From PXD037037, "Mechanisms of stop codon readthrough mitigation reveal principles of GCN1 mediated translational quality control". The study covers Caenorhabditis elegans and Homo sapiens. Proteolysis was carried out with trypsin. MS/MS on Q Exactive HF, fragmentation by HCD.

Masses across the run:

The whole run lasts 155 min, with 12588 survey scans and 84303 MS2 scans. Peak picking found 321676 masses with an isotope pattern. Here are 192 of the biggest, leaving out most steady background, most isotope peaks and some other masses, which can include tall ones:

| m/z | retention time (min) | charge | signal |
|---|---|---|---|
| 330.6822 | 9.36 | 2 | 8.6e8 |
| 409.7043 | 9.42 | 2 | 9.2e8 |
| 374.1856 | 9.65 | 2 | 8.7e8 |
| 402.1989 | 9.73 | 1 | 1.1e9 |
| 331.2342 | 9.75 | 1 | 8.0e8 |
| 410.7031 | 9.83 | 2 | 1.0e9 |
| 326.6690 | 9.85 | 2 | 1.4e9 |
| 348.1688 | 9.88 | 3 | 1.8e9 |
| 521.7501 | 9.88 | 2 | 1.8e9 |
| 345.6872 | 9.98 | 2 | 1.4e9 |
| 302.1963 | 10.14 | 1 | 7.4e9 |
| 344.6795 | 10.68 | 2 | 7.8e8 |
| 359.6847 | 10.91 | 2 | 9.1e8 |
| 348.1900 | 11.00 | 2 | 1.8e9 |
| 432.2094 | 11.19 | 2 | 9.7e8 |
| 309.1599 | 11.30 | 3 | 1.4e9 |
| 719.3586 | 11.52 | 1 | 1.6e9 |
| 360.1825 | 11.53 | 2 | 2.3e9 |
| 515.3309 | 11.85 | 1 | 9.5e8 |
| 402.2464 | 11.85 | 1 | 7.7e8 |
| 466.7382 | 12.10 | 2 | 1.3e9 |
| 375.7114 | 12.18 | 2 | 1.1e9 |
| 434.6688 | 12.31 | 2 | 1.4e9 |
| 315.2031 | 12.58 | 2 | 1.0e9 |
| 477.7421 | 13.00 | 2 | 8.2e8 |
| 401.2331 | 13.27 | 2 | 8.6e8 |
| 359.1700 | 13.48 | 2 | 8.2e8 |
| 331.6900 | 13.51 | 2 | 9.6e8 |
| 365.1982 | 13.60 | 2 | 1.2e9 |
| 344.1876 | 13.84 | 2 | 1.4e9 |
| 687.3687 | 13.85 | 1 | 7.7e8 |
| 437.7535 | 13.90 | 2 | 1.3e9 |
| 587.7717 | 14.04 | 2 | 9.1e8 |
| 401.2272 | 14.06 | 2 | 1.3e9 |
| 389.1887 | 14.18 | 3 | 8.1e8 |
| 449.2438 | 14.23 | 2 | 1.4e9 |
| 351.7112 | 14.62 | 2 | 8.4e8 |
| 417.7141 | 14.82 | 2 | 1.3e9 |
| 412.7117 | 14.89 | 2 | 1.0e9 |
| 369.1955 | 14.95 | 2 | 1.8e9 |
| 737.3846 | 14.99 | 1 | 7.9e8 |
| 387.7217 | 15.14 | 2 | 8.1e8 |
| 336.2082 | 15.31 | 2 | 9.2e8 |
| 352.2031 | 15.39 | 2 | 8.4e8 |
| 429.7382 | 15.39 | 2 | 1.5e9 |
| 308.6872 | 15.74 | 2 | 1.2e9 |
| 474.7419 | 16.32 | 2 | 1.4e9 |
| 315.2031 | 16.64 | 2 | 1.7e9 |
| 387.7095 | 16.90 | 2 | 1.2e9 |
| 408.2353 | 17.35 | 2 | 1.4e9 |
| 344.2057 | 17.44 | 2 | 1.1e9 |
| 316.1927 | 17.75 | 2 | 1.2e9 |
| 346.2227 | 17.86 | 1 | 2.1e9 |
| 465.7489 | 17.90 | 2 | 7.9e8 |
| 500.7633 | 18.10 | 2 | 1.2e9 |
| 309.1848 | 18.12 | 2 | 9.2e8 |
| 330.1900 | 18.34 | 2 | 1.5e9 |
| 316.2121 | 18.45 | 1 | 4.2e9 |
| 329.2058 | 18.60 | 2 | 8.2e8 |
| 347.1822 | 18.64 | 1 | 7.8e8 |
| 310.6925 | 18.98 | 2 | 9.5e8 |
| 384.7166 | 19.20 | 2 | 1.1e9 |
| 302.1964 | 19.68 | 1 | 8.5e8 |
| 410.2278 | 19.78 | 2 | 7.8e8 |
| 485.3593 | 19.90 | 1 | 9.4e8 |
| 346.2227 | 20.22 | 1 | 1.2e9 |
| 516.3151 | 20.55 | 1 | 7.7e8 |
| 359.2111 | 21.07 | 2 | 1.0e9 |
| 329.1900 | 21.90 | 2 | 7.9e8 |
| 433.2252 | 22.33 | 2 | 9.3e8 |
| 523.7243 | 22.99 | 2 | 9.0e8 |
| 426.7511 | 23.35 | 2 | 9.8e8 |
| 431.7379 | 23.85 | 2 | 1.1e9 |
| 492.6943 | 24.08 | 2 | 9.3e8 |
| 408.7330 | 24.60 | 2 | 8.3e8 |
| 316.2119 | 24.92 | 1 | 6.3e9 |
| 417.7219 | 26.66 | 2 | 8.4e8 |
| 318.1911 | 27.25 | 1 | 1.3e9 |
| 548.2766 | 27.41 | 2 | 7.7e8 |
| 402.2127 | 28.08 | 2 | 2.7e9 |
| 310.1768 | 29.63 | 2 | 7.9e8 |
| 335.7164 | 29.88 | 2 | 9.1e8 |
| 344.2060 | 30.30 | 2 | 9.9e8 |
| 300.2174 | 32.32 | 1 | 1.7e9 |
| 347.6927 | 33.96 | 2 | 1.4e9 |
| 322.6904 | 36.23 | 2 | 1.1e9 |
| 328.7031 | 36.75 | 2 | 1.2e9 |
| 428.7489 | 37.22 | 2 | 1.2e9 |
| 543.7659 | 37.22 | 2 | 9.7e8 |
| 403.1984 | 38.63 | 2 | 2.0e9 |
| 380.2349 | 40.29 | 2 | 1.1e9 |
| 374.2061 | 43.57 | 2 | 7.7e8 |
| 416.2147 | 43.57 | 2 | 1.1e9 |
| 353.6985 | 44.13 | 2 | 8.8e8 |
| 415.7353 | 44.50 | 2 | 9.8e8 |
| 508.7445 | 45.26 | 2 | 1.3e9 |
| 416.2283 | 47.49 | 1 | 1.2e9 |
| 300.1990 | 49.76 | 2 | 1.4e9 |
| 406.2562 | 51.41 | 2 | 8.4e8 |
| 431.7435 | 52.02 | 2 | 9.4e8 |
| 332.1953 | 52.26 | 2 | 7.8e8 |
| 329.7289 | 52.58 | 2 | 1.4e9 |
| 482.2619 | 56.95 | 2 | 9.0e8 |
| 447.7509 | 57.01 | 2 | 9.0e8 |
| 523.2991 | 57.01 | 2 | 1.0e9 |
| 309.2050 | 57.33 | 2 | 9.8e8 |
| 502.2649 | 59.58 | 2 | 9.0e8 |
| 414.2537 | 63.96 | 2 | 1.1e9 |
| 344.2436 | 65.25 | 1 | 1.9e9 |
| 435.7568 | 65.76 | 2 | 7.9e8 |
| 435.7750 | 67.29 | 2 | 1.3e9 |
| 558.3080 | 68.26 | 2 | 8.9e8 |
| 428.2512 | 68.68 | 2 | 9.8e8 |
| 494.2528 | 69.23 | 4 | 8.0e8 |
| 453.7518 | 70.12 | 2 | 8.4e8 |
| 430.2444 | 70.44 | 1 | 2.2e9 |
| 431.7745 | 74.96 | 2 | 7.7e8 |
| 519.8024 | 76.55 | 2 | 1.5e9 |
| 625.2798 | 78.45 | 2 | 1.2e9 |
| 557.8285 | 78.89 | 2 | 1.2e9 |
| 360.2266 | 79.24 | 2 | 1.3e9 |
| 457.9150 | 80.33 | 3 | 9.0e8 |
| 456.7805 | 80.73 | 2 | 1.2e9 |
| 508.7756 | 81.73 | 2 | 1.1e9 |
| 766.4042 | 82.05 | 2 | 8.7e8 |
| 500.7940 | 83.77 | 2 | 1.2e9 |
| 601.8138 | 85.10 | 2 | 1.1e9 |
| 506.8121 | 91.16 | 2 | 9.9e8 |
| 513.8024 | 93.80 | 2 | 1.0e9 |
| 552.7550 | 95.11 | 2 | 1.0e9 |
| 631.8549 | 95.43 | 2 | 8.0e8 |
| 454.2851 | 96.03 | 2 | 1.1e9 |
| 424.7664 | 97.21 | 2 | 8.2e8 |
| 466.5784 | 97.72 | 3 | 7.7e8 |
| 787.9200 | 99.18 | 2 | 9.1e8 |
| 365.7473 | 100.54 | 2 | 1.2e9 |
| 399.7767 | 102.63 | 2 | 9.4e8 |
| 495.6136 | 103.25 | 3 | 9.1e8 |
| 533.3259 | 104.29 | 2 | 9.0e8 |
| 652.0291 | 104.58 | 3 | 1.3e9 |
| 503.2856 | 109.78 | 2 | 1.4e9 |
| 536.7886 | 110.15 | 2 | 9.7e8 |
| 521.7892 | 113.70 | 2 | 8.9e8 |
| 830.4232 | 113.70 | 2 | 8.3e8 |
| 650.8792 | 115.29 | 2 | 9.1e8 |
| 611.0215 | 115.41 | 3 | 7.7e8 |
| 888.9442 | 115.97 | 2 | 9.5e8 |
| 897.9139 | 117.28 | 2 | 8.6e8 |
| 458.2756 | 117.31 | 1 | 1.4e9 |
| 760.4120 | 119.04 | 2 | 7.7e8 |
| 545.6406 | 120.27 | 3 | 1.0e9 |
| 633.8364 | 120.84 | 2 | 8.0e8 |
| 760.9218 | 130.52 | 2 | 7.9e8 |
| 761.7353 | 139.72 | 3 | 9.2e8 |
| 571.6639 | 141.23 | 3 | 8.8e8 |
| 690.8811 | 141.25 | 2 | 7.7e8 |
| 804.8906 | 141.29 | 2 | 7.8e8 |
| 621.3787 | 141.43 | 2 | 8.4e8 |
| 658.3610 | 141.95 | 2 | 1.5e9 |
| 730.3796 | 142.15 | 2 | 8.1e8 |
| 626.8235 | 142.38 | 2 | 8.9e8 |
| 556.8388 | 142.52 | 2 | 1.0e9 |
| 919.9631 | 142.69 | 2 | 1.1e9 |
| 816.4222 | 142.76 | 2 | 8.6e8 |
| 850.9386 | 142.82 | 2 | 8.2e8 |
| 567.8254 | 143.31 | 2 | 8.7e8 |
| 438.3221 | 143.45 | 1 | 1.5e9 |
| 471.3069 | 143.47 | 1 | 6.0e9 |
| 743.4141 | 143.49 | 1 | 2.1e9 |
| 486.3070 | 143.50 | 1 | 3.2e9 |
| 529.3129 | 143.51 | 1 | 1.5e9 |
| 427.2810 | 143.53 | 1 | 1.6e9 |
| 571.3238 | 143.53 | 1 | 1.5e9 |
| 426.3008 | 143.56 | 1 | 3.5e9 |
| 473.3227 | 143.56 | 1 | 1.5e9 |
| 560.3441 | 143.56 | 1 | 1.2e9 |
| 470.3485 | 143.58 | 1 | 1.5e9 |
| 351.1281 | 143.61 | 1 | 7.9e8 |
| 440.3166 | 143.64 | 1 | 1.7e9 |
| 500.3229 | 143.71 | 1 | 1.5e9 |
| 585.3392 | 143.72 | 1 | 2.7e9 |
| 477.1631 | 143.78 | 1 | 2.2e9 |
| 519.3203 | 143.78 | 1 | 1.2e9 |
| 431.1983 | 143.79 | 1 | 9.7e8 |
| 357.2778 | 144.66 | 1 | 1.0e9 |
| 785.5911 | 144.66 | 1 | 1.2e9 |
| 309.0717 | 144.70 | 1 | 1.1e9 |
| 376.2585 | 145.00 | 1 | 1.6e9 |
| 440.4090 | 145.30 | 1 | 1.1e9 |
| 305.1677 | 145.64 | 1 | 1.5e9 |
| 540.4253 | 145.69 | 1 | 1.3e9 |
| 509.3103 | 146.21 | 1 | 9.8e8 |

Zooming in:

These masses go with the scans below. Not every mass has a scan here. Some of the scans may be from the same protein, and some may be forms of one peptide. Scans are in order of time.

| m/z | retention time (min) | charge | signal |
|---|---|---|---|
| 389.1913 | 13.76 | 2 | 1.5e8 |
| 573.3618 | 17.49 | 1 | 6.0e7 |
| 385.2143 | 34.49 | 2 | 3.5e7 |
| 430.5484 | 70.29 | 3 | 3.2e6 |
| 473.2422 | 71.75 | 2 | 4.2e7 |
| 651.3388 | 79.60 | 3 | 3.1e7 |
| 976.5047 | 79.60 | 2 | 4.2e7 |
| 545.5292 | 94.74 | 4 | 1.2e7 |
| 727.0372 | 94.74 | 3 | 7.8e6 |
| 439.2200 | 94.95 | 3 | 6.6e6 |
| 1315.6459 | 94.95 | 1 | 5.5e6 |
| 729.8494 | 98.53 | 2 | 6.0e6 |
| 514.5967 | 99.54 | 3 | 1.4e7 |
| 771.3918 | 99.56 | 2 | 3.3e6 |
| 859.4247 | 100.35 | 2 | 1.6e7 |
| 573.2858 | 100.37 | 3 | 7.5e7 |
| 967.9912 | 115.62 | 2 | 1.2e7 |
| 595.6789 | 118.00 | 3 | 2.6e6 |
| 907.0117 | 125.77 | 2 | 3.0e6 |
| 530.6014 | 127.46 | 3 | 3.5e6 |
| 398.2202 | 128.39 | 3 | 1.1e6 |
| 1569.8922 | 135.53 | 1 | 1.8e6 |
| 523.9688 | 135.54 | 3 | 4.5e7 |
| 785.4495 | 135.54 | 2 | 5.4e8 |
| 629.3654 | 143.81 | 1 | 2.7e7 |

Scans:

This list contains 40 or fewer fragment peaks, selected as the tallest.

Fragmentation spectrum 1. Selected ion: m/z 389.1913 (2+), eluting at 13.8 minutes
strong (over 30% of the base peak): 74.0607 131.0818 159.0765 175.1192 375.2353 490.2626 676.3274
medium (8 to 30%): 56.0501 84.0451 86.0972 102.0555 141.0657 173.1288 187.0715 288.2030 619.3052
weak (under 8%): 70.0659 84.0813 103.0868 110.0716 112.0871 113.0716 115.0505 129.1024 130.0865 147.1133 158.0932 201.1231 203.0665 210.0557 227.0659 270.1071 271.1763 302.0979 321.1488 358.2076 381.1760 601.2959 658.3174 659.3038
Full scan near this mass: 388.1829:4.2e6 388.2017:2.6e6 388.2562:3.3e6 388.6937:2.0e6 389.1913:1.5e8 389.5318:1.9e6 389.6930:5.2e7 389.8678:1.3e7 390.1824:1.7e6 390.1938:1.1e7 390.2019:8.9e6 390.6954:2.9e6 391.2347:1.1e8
Possible identities: {"TGEDSIR": "99%"}
From: 32 kDa GBP (lec-2, Q20684)
Peak labels: 175.12 -> y1, 288.20 -> y2, 375.24 -> y3, 490.26 -> y4, 619.31 -> y5, 676.33 -> y6, 159.08 -> b2, 158.09 -> y1-NH3, 271.18 -> y2-NH3, 358.21 -> y3-NH3, 601.30 -> y5-H2O, 658.32 -> y6-H2O, 659.30 -> y6-NH3, 141.07 -> b2-H2O, 270.11 -> b3-H2O, 74.06 -> a1, 131.08 -> a2, 173.13 -> internal SI-CO, 187.07 -> internal GE, 201.12 -> internal SI, 203.07 -> internal DS, 302.10 -> internal GED, 84.05 -> Imm-E-H2O, 86.10 -> Imm-L/I, 102.06 -> Imm-E, 112.09 -> Imm-R-NH3

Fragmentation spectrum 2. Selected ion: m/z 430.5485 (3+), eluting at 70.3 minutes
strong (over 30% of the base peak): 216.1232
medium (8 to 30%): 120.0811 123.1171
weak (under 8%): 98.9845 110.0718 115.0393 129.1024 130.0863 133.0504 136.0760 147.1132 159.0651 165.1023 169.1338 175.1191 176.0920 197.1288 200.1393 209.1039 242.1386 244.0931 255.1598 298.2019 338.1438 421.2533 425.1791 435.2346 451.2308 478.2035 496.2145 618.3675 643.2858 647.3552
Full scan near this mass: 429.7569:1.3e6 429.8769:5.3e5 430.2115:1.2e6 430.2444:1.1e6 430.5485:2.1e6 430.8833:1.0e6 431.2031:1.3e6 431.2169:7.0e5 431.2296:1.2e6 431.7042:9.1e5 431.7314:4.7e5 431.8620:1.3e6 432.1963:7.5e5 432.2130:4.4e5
Possible identities: {"AHESAFPVP(ox)YR": "60%", "AHESAFP(ox)VPYR": "10%"}
From: 32 kDa GBP (lec-2, Q20684), if the peptide is right
Peak labels (first sequence): 175.12 -> y1, 451.23 -> y3, 647.36 -> y5, 209.10 -> b2, 338.14 -> b3, 425.18 -> b4, 496.21 -> b5, 643.29 -> b6, 478.20 -> b5-H2O, 110.07 -> Imm-H, 120.08 -> Imm-F, 136.08 -> Imm-Y

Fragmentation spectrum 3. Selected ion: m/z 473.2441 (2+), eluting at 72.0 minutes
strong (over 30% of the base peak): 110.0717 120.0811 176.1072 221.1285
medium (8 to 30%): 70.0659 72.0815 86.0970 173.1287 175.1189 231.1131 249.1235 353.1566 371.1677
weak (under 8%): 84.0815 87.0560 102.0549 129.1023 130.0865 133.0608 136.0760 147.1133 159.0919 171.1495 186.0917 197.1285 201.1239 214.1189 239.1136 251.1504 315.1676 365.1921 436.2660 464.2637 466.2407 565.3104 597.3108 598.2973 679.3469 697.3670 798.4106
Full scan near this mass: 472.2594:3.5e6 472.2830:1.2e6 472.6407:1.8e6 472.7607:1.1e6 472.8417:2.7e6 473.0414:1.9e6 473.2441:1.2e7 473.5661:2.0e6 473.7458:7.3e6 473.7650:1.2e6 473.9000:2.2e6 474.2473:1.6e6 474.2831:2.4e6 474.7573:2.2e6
Possible identities: {"FTVNLHTN": "98%"}
From: 32 kDa GBP (lec-2, Q20684)
Peak labels: 133.06 -> y1, 371.17 -> y3, 598.30 -> y5, 697.37 -> y6, 798.41 -> y7, 249.12 -> b2, 353.16 -> y3-H2O, 466.24 -> y4-H2O, 679.35 -> y6-H2O, 231.11 -> b2-H2O, 221.13 -> a2, 173.13 -> internal TV-CO, 201.12 -> internal TV, 214.12 -> internal VN, 239.11 -> internal HT, 251.15 -> internal LH, 315.17 -> internal TVN, 365.19 -> internal NLH, 464.26 -> internal VNLH, 72.08 -> Imm-V, 86.10 -> Imm-L/I, 87.06 -> Imm-N, 110.07 -> Imm-H, 120.08 -> Imm-F

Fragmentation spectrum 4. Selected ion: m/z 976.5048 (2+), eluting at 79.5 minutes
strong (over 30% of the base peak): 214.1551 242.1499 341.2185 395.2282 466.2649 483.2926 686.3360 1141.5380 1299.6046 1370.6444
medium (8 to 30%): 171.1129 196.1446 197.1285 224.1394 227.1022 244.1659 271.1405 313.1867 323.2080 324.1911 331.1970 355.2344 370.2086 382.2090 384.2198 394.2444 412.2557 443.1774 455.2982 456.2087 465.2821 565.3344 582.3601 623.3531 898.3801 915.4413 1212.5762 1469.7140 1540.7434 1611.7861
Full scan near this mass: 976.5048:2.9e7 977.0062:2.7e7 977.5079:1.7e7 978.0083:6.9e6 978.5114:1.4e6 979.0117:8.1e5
Possible identities: {"QIVAAVASAPETQPEESPK": "99%"}
From: 32 kDa GBP (lec-2, Q20684)
Peak labels: 244.17 -> y2, 331.20 -> y3, 686.34 -> y6, 915.44 -> y8, 1141.54 -> y10, 1212.58 -> y11, 1299.60 -> y12, 1370.64 -> y13, 1469.71 -> y14, 1540.74 -> y15, 1611.79 -> y16, 242.15 -> b2, 341.22 -> b3, 412.26 -> b4, 483.29 -> b5, 582.36 -> b6, 313.19 -> y3-H2O, 224.14 -> b2-H2O, 323.21 -> b3-H2O, 324.19 -> b3-NH3, 394.24 -> b4-H2O, 395.23 -> b4-NH3, 465.28 -> b5-H2O, 466.26 -> b5-NH3, 565.33 -> b6-NH3, 214.16 -> a2, 455.30 -> a5, 171.11 -> internal VA, 227.10 -> internal PE, 355.23 -> internal IVAA, 443.18 -> internal PEES, 456.21 -> internal PETQ

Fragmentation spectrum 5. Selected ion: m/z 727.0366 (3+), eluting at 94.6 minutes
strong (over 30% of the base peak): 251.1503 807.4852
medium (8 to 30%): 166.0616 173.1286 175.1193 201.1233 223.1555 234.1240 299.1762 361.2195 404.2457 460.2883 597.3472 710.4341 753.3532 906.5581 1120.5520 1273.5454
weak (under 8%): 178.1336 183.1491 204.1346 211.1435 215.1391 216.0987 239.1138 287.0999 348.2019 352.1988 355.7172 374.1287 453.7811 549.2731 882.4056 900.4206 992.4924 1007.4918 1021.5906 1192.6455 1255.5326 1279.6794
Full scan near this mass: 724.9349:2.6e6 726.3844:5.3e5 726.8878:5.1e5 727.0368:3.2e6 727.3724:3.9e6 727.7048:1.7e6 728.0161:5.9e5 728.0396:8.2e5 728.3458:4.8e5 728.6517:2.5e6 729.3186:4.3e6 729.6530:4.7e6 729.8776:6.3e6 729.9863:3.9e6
Possible identities: {"LHTNTADFSGNDVPLHVSVR": "99%"}
From: 32 kDa GBP (lec-2, Q20684)
Peak labels: 175.12 -> y1, 361.22 -> y3, 460.29 -> y4, 597.35 -> y5, 299.18 -> y5^2, 710.43 -> y6, 355.72 -> y6^2, 807.49 -> y7, 404.25 -> y7^2, 906.56 -> y8, 453.78 -> y8^2, 1192.65 -> y11, 1279.68 -> y12, 251.15 -> b2, 352.20 -> b3, 753.35 -> b7, 900.42 -> b8, 1273.55 -> b12, 549.27 -> b5-H2O, 882.41 -> b8-H2O, 1255.53 -> b12-H2O, 223.16 -> a2, 183.15 -> internal PL-CO, 211.14 -> internal PL, 216.10 -> internal TN, 239.11 -> internal HT, 287.10 -> internal GND, 348.20 -> internal PLH, 374.13 -> internal SGND

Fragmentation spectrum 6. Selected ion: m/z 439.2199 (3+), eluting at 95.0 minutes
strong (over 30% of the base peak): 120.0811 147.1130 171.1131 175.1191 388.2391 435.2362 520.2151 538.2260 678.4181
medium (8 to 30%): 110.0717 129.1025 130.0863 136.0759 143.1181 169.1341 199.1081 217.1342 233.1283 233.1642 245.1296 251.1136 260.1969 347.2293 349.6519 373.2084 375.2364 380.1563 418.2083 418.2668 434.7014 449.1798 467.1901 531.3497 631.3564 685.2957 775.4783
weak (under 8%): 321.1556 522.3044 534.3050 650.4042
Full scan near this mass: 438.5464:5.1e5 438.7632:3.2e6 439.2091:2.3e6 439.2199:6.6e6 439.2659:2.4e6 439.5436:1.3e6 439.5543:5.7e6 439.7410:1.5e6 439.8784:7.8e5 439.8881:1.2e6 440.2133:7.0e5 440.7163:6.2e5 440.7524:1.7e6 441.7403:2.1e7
Possible identities: {"(ac)-AHESAFPVPYR": "99%"}
From: 32 kDa GBP (lec-2, Q20684)
Peak labels: 175.12 -> y1, 435.24 -> y3, 534.31 -> y4, 631.36 -> y5, 251.11 -> b2, 380.16 -> b3, 467.19 -> b4, 538.23 -> b5, 685.30 -> b6, 321.16 -> y2-NH3, 418.21 -> y3-NH3, 449.18 -> b4-H2O, 520.22 -> b5-H2O, 217.13 -> internal FP-CO, 245.13 -> internal FP, 110.07 -> Imm-H, 120.08 -> Imm-F, 136.08 -> Imm-Y
Looks chimeric with: TPFLASLK (2+, m/z 438.76): 147.11 -> y1, 199.11 -> b2, 260.20 -> y2, 347.23 -> y3, 418.27 -> y4, 531.35 -> y5, 678.42 -> y6

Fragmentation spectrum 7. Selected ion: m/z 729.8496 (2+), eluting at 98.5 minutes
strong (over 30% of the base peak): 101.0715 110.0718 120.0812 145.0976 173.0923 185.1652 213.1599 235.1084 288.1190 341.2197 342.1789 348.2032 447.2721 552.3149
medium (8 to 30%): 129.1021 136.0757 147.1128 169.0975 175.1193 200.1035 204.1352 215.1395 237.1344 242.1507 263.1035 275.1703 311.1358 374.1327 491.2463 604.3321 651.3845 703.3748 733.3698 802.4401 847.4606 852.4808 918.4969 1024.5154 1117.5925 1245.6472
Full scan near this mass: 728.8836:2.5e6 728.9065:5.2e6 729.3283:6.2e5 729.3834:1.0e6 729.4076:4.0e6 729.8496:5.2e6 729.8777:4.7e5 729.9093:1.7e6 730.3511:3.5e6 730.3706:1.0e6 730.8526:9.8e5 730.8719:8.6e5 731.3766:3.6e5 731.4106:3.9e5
Possible identities: {"TADFSGNDVPLHVS": "90%"}
From: 32 kDa GBP (lec-2, Q20684)
Peak labels: 342.18 -> y3, 552.31 -> y5, 651.38 -> y6, 1024.52 -> y10, 173.09 -> b2, 288.12 -> b3, 145.10 -> a2, 348.20 -> internal PLH, 374.13 -> internal SGND, 447.27 -> internal VPLH, 110.07 -> Imm-H, 120.08 -> Imm-F

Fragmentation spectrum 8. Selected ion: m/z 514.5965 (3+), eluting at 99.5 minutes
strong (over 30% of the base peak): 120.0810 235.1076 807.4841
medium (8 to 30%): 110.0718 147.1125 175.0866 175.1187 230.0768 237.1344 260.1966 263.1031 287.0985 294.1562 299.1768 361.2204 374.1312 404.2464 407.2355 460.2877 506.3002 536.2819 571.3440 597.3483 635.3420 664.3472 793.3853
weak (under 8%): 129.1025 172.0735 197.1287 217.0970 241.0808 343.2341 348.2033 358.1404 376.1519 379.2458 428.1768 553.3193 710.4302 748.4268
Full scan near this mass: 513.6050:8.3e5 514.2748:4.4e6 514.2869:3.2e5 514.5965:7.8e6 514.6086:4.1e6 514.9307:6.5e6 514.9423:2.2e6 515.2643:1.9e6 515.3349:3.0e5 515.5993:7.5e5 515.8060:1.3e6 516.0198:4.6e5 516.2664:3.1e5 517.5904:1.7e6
Relative to scan 5, the neutral mass is about 637.32 Da lighter. Recurring here: scan 5's y1, y3, y4, y5, y5^2, y6, y7 and y7^2. Moved by the same mass: scan 5's b8 to 263.10 (b2 here).
Possible identities: {"DFSGNDVPLHVSVR": "99%"}
From: 32 kDa GBP (lec-2, Q20684)
Peak labels: 175.12 -> y1, 361.22 -> y3, 460.29 -> y4, 597.35 -> y5, 299.18 -> y5^2, 710.43 -> y6, 807.48 -> y7, 404.25 -> y7^2, 263.10 -> b2, 235.11 -> a2, 172.07 -> internal GN, 197.13 -> internal VP, 230.08 -> internal ND, 237.13 -> internal HV, 287.10 -> internal GND, 348.20 -> internal PLH, 374.13 -> internal SGND, 110.07 -> Imm-H, 120.08 -> Imm-F

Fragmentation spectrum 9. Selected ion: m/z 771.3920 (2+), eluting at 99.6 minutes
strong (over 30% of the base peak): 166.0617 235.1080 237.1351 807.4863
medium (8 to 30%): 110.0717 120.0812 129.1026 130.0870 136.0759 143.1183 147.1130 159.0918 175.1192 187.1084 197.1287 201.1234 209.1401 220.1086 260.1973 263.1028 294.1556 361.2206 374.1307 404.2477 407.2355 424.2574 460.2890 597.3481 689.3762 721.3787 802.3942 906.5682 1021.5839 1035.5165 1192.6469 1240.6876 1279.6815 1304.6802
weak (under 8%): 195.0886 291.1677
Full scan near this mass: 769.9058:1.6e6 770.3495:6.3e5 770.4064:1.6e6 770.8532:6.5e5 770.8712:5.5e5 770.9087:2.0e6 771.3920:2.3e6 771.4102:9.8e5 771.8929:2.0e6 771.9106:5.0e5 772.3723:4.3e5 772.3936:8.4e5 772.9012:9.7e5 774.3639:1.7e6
Same neutral mass as scan 8, in a different charge state and at about the same time. Shared peaks include that scan's b2, y1, y3, y4, y5, y7 and y7^2.
Possible identities: {"DFSGNDVPLHVSVR": "99%"}
From: 32 kDa GBP (lec-2, Q20684)
Peak labels: 175.12 -> y1, 361.22 -> y3, 460.29 -> y4, 597.35 -> y5, 807.49 -> y7, 404.25 -> y7^2, 1021.58 -> y9, 1192.65 -> y11, 1279.68 -> y12, 263.10 -> b2, 235.11 -> a2, 187.11 -> internal VS, 197.13 -> internal VP, 209.14 -> internal HV-CO, 237.14 -> internal HV, 374.13 -> internal SGND, 110.07 -> Imm-H, 120.08 -> Imm-F

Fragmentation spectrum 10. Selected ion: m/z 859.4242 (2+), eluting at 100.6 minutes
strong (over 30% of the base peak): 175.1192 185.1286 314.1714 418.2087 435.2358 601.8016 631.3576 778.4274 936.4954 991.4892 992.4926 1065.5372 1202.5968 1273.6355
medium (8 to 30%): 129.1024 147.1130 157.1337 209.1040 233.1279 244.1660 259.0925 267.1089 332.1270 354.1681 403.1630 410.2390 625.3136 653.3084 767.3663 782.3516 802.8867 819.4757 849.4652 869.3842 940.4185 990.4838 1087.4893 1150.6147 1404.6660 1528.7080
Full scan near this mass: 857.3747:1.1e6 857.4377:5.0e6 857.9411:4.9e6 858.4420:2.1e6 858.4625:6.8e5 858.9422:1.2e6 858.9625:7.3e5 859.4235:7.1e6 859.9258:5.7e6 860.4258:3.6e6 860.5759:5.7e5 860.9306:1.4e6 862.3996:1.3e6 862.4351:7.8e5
Against scan 6, the neutral mass is about 402.20 Da heavier. Recurring here: that scan's y1, y3 and y5. Shifted by that mass: scan 6's b2 to 653.31 (b6 here), b3 to 782.35 (b7 here), b4 to 869.38 (b8 here), b5 to 940.42 (b9 here), b6 to 1087.49 (b10 here).
Possible identities: {"LAEMAHESAFPVPYR": "99%"}
From: 32 kDa GBP (lec-2, Q20684)
Peak labels: 175.12 -> y1, 435.24 -> y3, 631.36 -> y5, 778.43 -> y6, 849.47 -> y7, 936.50 -> y8, 1065.54 -> y9, 1202.60 -> y10, 601.80 -> y10^2, 1273.64 -> y11, 1404.67 -> y12, 767.37 -> y13^2, 802.89 -> y14^2, 185.13 -> b2, 314.17 -> b3, 653.31 -> b6, 782.35 -> b7, 869.38 -> b8, 940.42 -> b9, 1087.49 -> b10, 418.21 -> y3-NH3, 157.13 -> a2, 625.31 -> a6, 209.10 -> internal AH, 267.11 -> internal HE, 332.13 -> internal AEM, 403.16 -> internal AEMA

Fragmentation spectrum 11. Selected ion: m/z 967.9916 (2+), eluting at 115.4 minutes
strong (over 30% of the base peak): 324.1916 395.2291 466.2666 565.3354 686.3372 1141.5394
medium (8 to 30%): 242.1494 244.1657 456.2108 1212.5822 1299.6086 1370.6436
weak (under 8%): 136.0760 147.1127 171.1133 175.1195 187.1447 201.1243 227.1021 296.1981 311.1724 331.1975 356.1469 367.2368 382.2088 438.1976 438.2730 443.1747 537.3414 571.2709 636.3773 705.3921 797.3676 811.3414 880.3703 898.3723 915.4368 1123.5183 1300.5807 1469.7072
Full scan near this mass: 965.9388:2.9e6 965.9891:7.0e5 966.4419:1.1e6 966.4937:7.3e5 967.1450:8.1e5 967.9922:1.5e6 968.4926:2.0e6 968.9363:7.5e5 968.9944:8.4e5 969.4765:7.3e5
Against scan 4, this peptide measures about 17.03 Da lighter. Shared peaks include scan 4's y3, y6, y8, y10, y11, y12, y13 and y14. Shifted by that mass: that scan's b3 to 324.19, b4 to 395.23, b5 to 466.27, b6 to 565.34.
Possible identities: {"(pyro)-QIVAAVASAPETQPEESPK": "99%"}
From: 32 kDa GBP (lec-2, Q20684)
Peak labels: 147.11 -> y1, 244.17 -> y2, 331.20 -> y3, 686.34 -> y6, 915.44 -> y8, 1141.54 -> y10, 571.27 -> y10^2, 1212.58 -> y11, 1299.61 -> y12, 1370.64 -> y13, 1469.71 -> y14, 324.19 -> b3, 395.23 -> b4, 466.27 -> b5, 565.34 -> b6, 636.38 -> b7, 797.37 -> y7-NH3, 1123.52 -> y10-H2O, 705.39 -> b8-H2O, 296.20 -> a3, 367.24 -> a4, 438.27 -> a5, 537.34 -> a6, 171.11 -> internal VA, 227.10 -> internal PE, 242.15 -> internal VAA, 356.15 -> internal PEE, 443.17 -> internal PEES, 456.21 -> internal PETQ

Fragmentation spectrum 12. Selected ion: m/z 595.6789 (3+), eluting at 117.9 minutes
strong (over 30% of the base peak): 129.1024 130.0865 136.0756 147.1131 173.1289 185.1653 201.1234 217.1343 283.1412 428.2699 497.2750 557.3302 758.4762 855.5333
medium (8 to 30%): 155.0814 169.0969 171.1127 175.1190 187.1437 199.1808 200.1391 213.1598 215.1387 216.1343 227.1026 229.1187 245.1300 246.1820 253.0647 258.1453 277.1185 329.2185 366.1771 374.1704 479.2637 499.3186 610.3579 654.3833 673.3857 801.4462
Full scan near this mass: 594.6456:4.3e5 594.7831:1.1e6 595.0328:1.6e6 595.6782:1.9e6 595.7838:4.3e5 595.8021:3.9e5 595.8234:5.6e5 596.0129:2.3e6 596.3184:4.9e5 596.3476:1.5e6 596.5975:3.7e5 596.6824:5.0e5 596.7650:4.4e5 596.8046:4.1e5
Possible identities: {"SKLVEPFEPGQTLIVK": "99%"}
From: 32 kDa GBP (lec-2, Q20684)
Peak labels: 147.11 -> y1, 246.18 -> y2, 758.48 -> y7, 855.53 -> y8, 428.27 -> y8^2, 216.13 -> b2, 329.22 -> b3, 557.33 -> b5, 654.38 -> b6, 801.45 -> b7, 129.10 -> y1-H2O, 130.09 -> y1-NH3, 283.14 -> internal PGQ, 374.17 -> internal EPF, 497.28 -> internal PGQTL, 610.36 -> internal PGQTLI

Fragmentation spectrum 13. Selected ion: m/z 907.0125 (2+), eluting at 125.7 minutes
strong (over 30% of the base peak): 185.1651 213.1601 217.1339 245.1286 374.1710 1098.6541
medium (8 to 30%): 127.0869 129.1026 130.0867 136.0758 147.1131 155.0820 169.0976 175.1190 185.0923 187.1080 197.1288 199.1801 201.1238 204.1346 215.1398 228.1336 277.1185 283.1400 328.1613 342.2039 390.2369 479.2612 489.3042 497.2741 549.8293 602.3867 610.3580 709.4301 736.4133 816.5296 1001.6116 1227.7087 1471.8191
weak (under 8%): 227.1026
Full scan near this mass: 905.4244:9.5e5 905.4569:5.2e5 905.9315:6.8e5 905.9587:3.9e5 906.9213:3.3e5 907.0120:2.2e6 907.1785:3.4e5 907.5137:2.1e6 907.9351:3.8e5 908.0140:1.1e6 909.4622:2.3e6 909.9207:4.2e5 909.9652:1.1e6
Possible identities: {"LVEPFEPGQTLIVK(cm)GK": "75%"}
From: 32 kDa GBP (lec-2, Q20684), if the peptide is right
Peak labels: 147.11 -> y1, 204.13 -> y2, 390.24 -> y3, 489.30 -> y4, 602.39 -> y5, 816.53 -> y7, 1001.61 -> y9, 1098.65 -> y10, 549.83 -> y10^2, 1227.71 -> y11, 1471.82 -> y13, 736.41 -> y13^2, 213.16 -> b2, 342.20 -> b3, 129.10 -> y1-H2O, 130.09 -> y1-NH3, 187.11 -> y2-NH3, 185.17 -> a2, 127.09 -> internal PG-CO, 155.08 -> internal PG, 197.13 -> internal TL-H2O, 215.14 -> internal TL, 217.13 -> internal PF-CO, 227.10 -> internal EP, 245.13 -> internal PF, 277.12 -> internal FE, 283.14 -> internal PGQ, 374.17 -> internal EPF, 497.27 -> internal PGQTL, 610.36 -> internal PGQTLI

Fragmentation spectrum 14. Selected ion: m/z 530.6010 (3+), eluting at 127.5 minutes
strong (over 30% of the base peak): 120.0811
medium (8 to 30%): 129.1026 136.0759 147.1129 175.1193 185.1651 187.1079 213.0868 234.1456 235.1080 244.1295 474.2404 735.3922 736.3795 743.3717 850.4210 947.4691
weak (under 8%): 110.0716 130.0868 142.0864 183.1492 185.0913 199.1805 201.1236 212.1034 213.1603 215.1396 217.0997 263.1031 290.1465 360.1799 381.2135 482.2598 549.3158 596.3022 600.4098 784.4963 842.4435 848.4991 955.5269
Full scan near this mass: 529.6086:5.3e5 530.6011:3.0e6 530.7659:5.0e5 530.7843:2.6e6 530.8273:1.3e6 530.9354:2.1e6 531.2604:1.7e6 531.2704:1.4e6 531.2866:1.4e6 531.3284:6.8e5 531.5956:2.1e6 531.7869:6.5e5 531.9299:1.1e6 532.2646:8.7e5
Possible identities: {"FDEGK(cm)LVFNTFSK": "70%"}
From: 32 kDa GBP (lec-2, Q20684), if the peptide is right
Peak labels: 147.11 -> y1, 234.15 -> y2, 381.21 -> y3, 482.26 -> y4, 596.30 -> y5, 743.37 -> y6, 842.44 -> y7, 955.53 -> y8, 263.10 -> b2, 129.10 -> y1-H2O, 130.09 -> y1-NH3, 290.15 -> y5-NH3^2, 235.11 -> a2, 185.17 -> internal LV-CO, 213.16 -> internal LV, 244.13 -> internal GK(cm), 120.08 -> Imm-F

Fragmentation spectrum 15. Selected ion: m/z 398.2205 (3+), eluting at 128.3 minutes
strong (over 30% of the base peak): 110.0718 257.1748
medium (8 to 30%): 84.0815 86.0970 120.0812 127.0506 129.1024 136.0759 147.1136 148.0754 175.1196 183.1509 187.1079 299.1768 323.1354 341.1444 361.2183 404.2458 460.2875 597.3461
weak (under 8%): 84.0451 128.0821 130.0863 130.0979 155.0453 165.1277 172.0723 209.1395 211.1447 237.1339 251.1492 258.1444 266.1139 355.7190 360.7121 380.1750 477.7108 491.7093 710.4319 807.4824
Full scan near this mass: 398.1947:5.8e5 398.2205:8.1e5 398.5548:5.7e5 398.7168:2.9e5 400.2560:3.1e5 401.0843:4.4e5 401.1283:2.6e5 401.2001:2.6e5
Relative to scan 8, this peptide measures about 349.13 Da lighter. Shared peaks include scan 8's y1, y3, y4, y5, y5^2, y6, y7 and y7^2.
Possible identities: {"GNDVPLHVSVR": "99%"}
From: 32 kDa GBP (lec-2, Q20684)
Peak labels: 175.12 -> y1, 361.22 -> y3, 460.29 -> y4, 597.35 -> y5, 299.18 -> y5^2, 710.43 -> y6, 355.72 -> y6^2, 807.48 -> y7, 404.25 -> y7^2, 172.07 -> b2, 155.05 -> b2-NH3, 86.10 -> Imm-L/I, 110.07 -> Imm-H

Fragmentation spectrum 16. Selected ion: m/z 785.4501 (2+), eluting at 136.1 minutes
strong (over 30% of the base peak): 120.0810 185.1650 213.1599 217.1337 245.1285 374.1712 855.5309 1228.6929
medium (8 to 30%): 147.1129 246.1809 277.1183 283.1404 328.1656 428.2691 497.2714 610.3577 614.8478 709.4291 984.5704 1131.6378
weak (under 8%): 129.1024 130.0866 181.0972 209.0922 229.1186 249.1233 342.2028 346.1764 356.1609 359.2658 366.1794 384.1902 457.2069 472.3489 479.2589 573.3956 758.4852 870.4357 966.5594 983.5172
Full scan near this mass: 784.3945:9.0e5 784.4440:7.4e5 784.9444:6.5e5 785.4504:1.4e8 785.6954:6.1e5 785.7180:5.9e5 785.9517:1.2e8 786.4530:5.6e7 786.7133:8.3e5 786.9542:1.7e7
Against scan 12, this peptide measures about 215.13 Da lighter. Recurring here: that scan's y1, y2, y8 and y8^2. Shifted by that mass: scan 12's b5 to 342.20 (b3 here).
Possible identities: {"LVEPFEPGQTLIVK": "99%"}
From: 32 kDa GBP (lec-2, Q20684)
Peak labels: 147.11 -> y1, 246.18 -> y2, 359.27 -> y3, 472.35 -> y4, 573.40 -> y5, 855.53 -> y8, 428.27 -> y8^2, 984.57 -> y9, 1131.64 -> y10, 1228.69 -> y11, 614.85 -> y11^2, 213.16 -> b2, 342.20 -> b3, 129.10 -> y1-H2O, 130.09 -> y1-NH3, 966.56 -> y9-H2O, 185.17 -> a2, 217.13 -> internal PF-CO, 229.12 -> internal VE, 245.13 -> internal PF, 249.12 -> internal FE-CO, 277.12 -> internal FE, 283.14 -> internal PGQ, 356.16 -> internal EPF-H2O, 374.17 -> internal EPF, 384.19 -> internal PGQT, 497.27 -> internal PGQTL, 610.36 -> internal PGQTLI, 120.08 -> Imm-F

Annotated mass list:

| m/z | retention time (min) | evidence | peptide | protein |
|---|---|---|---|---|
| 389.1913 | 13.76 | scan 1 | TGEDSIR | lec-2 |
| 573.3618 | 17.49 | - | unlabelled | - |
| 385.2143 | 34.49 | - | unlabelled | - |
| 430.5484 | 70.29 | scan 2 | AHESAFPVP(ox)YR (uncertain) | lec-2, if the peptide is right |
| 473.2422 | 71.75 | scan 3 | FTVNLHTN | lec-2 |
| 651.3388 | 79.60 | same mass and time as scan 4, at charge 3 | QIVAAVASAPETQPEESPK | lec-2 |
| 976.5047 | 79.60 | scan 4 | QIVAAVASAPETQPEESPK | lec-2 |
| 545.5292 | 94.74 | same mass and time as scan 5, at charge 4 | LHTNTADFSGNDVPLHVSVR | lec-2 |
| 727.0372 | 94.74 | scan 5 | LHTNTADFSGNDVPLHVSVR | lec-2 |
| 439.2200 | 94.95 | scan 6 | (ac)-AHESAFPVPYR | lec-2 |
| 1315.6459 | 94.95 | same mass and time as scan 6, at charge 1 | (ac)-AHESAFPVPYR | lec-2 |
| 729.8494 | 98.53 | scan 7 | TADFSGNDVPLHVS | lec-2 |
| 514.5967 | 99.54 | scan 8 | DFSGNDVPLHVSVR | lec-2 |
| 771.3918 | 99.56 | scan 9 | DFSGNDVPLHVSVR | lec-2 |
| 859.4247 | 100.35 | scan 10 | LAEMAHESAFPVPYR | lec-2 |
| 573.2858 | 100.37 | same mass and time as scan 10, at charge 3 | LAEMAHESAFPVPYR | lec-2 |
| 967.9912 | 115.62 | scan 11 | (pyro)-QIVAAVASAPETQPEESPK | lec-2 |
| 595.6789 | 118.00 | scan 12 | SKLVEPFEPGQTLIVK | lec-2 |
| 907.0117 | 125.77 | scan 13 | LVEPFEPGQTLIVK(cm)GK (uncertain) | lec-2, if the peptide is right |
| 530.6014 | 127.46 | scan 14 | FDEGK(cm)LVFNTFSK (uncertain) | lec-2, if the peptide is right |
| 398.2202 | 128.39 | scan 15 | GNDVPLHVSVR | lec-2 |
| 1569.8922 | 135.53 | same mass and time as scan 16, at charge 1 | LVEPFEPGQTLIVK | lec-2 |
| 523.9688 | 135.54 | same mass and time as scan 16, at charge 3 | LVEPFEPGQTLIVK | lec-2 |
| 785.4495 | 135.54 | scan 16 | LVEPFEPGQTLIVK | lec-2 |
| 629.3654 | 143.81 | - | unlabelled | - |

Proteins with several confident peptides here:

- Scans 1, 3, 4, 5, 6, 7, 8, 9, 10, 11, 12, 15 and 16: 11 peptides of 32 kDa GBP (lec-2, Q20684). These scans cover residues 942-960, 965-995 and 998-1028 of its 1245 residues. Scans 2, 13 and 14 may belong here too.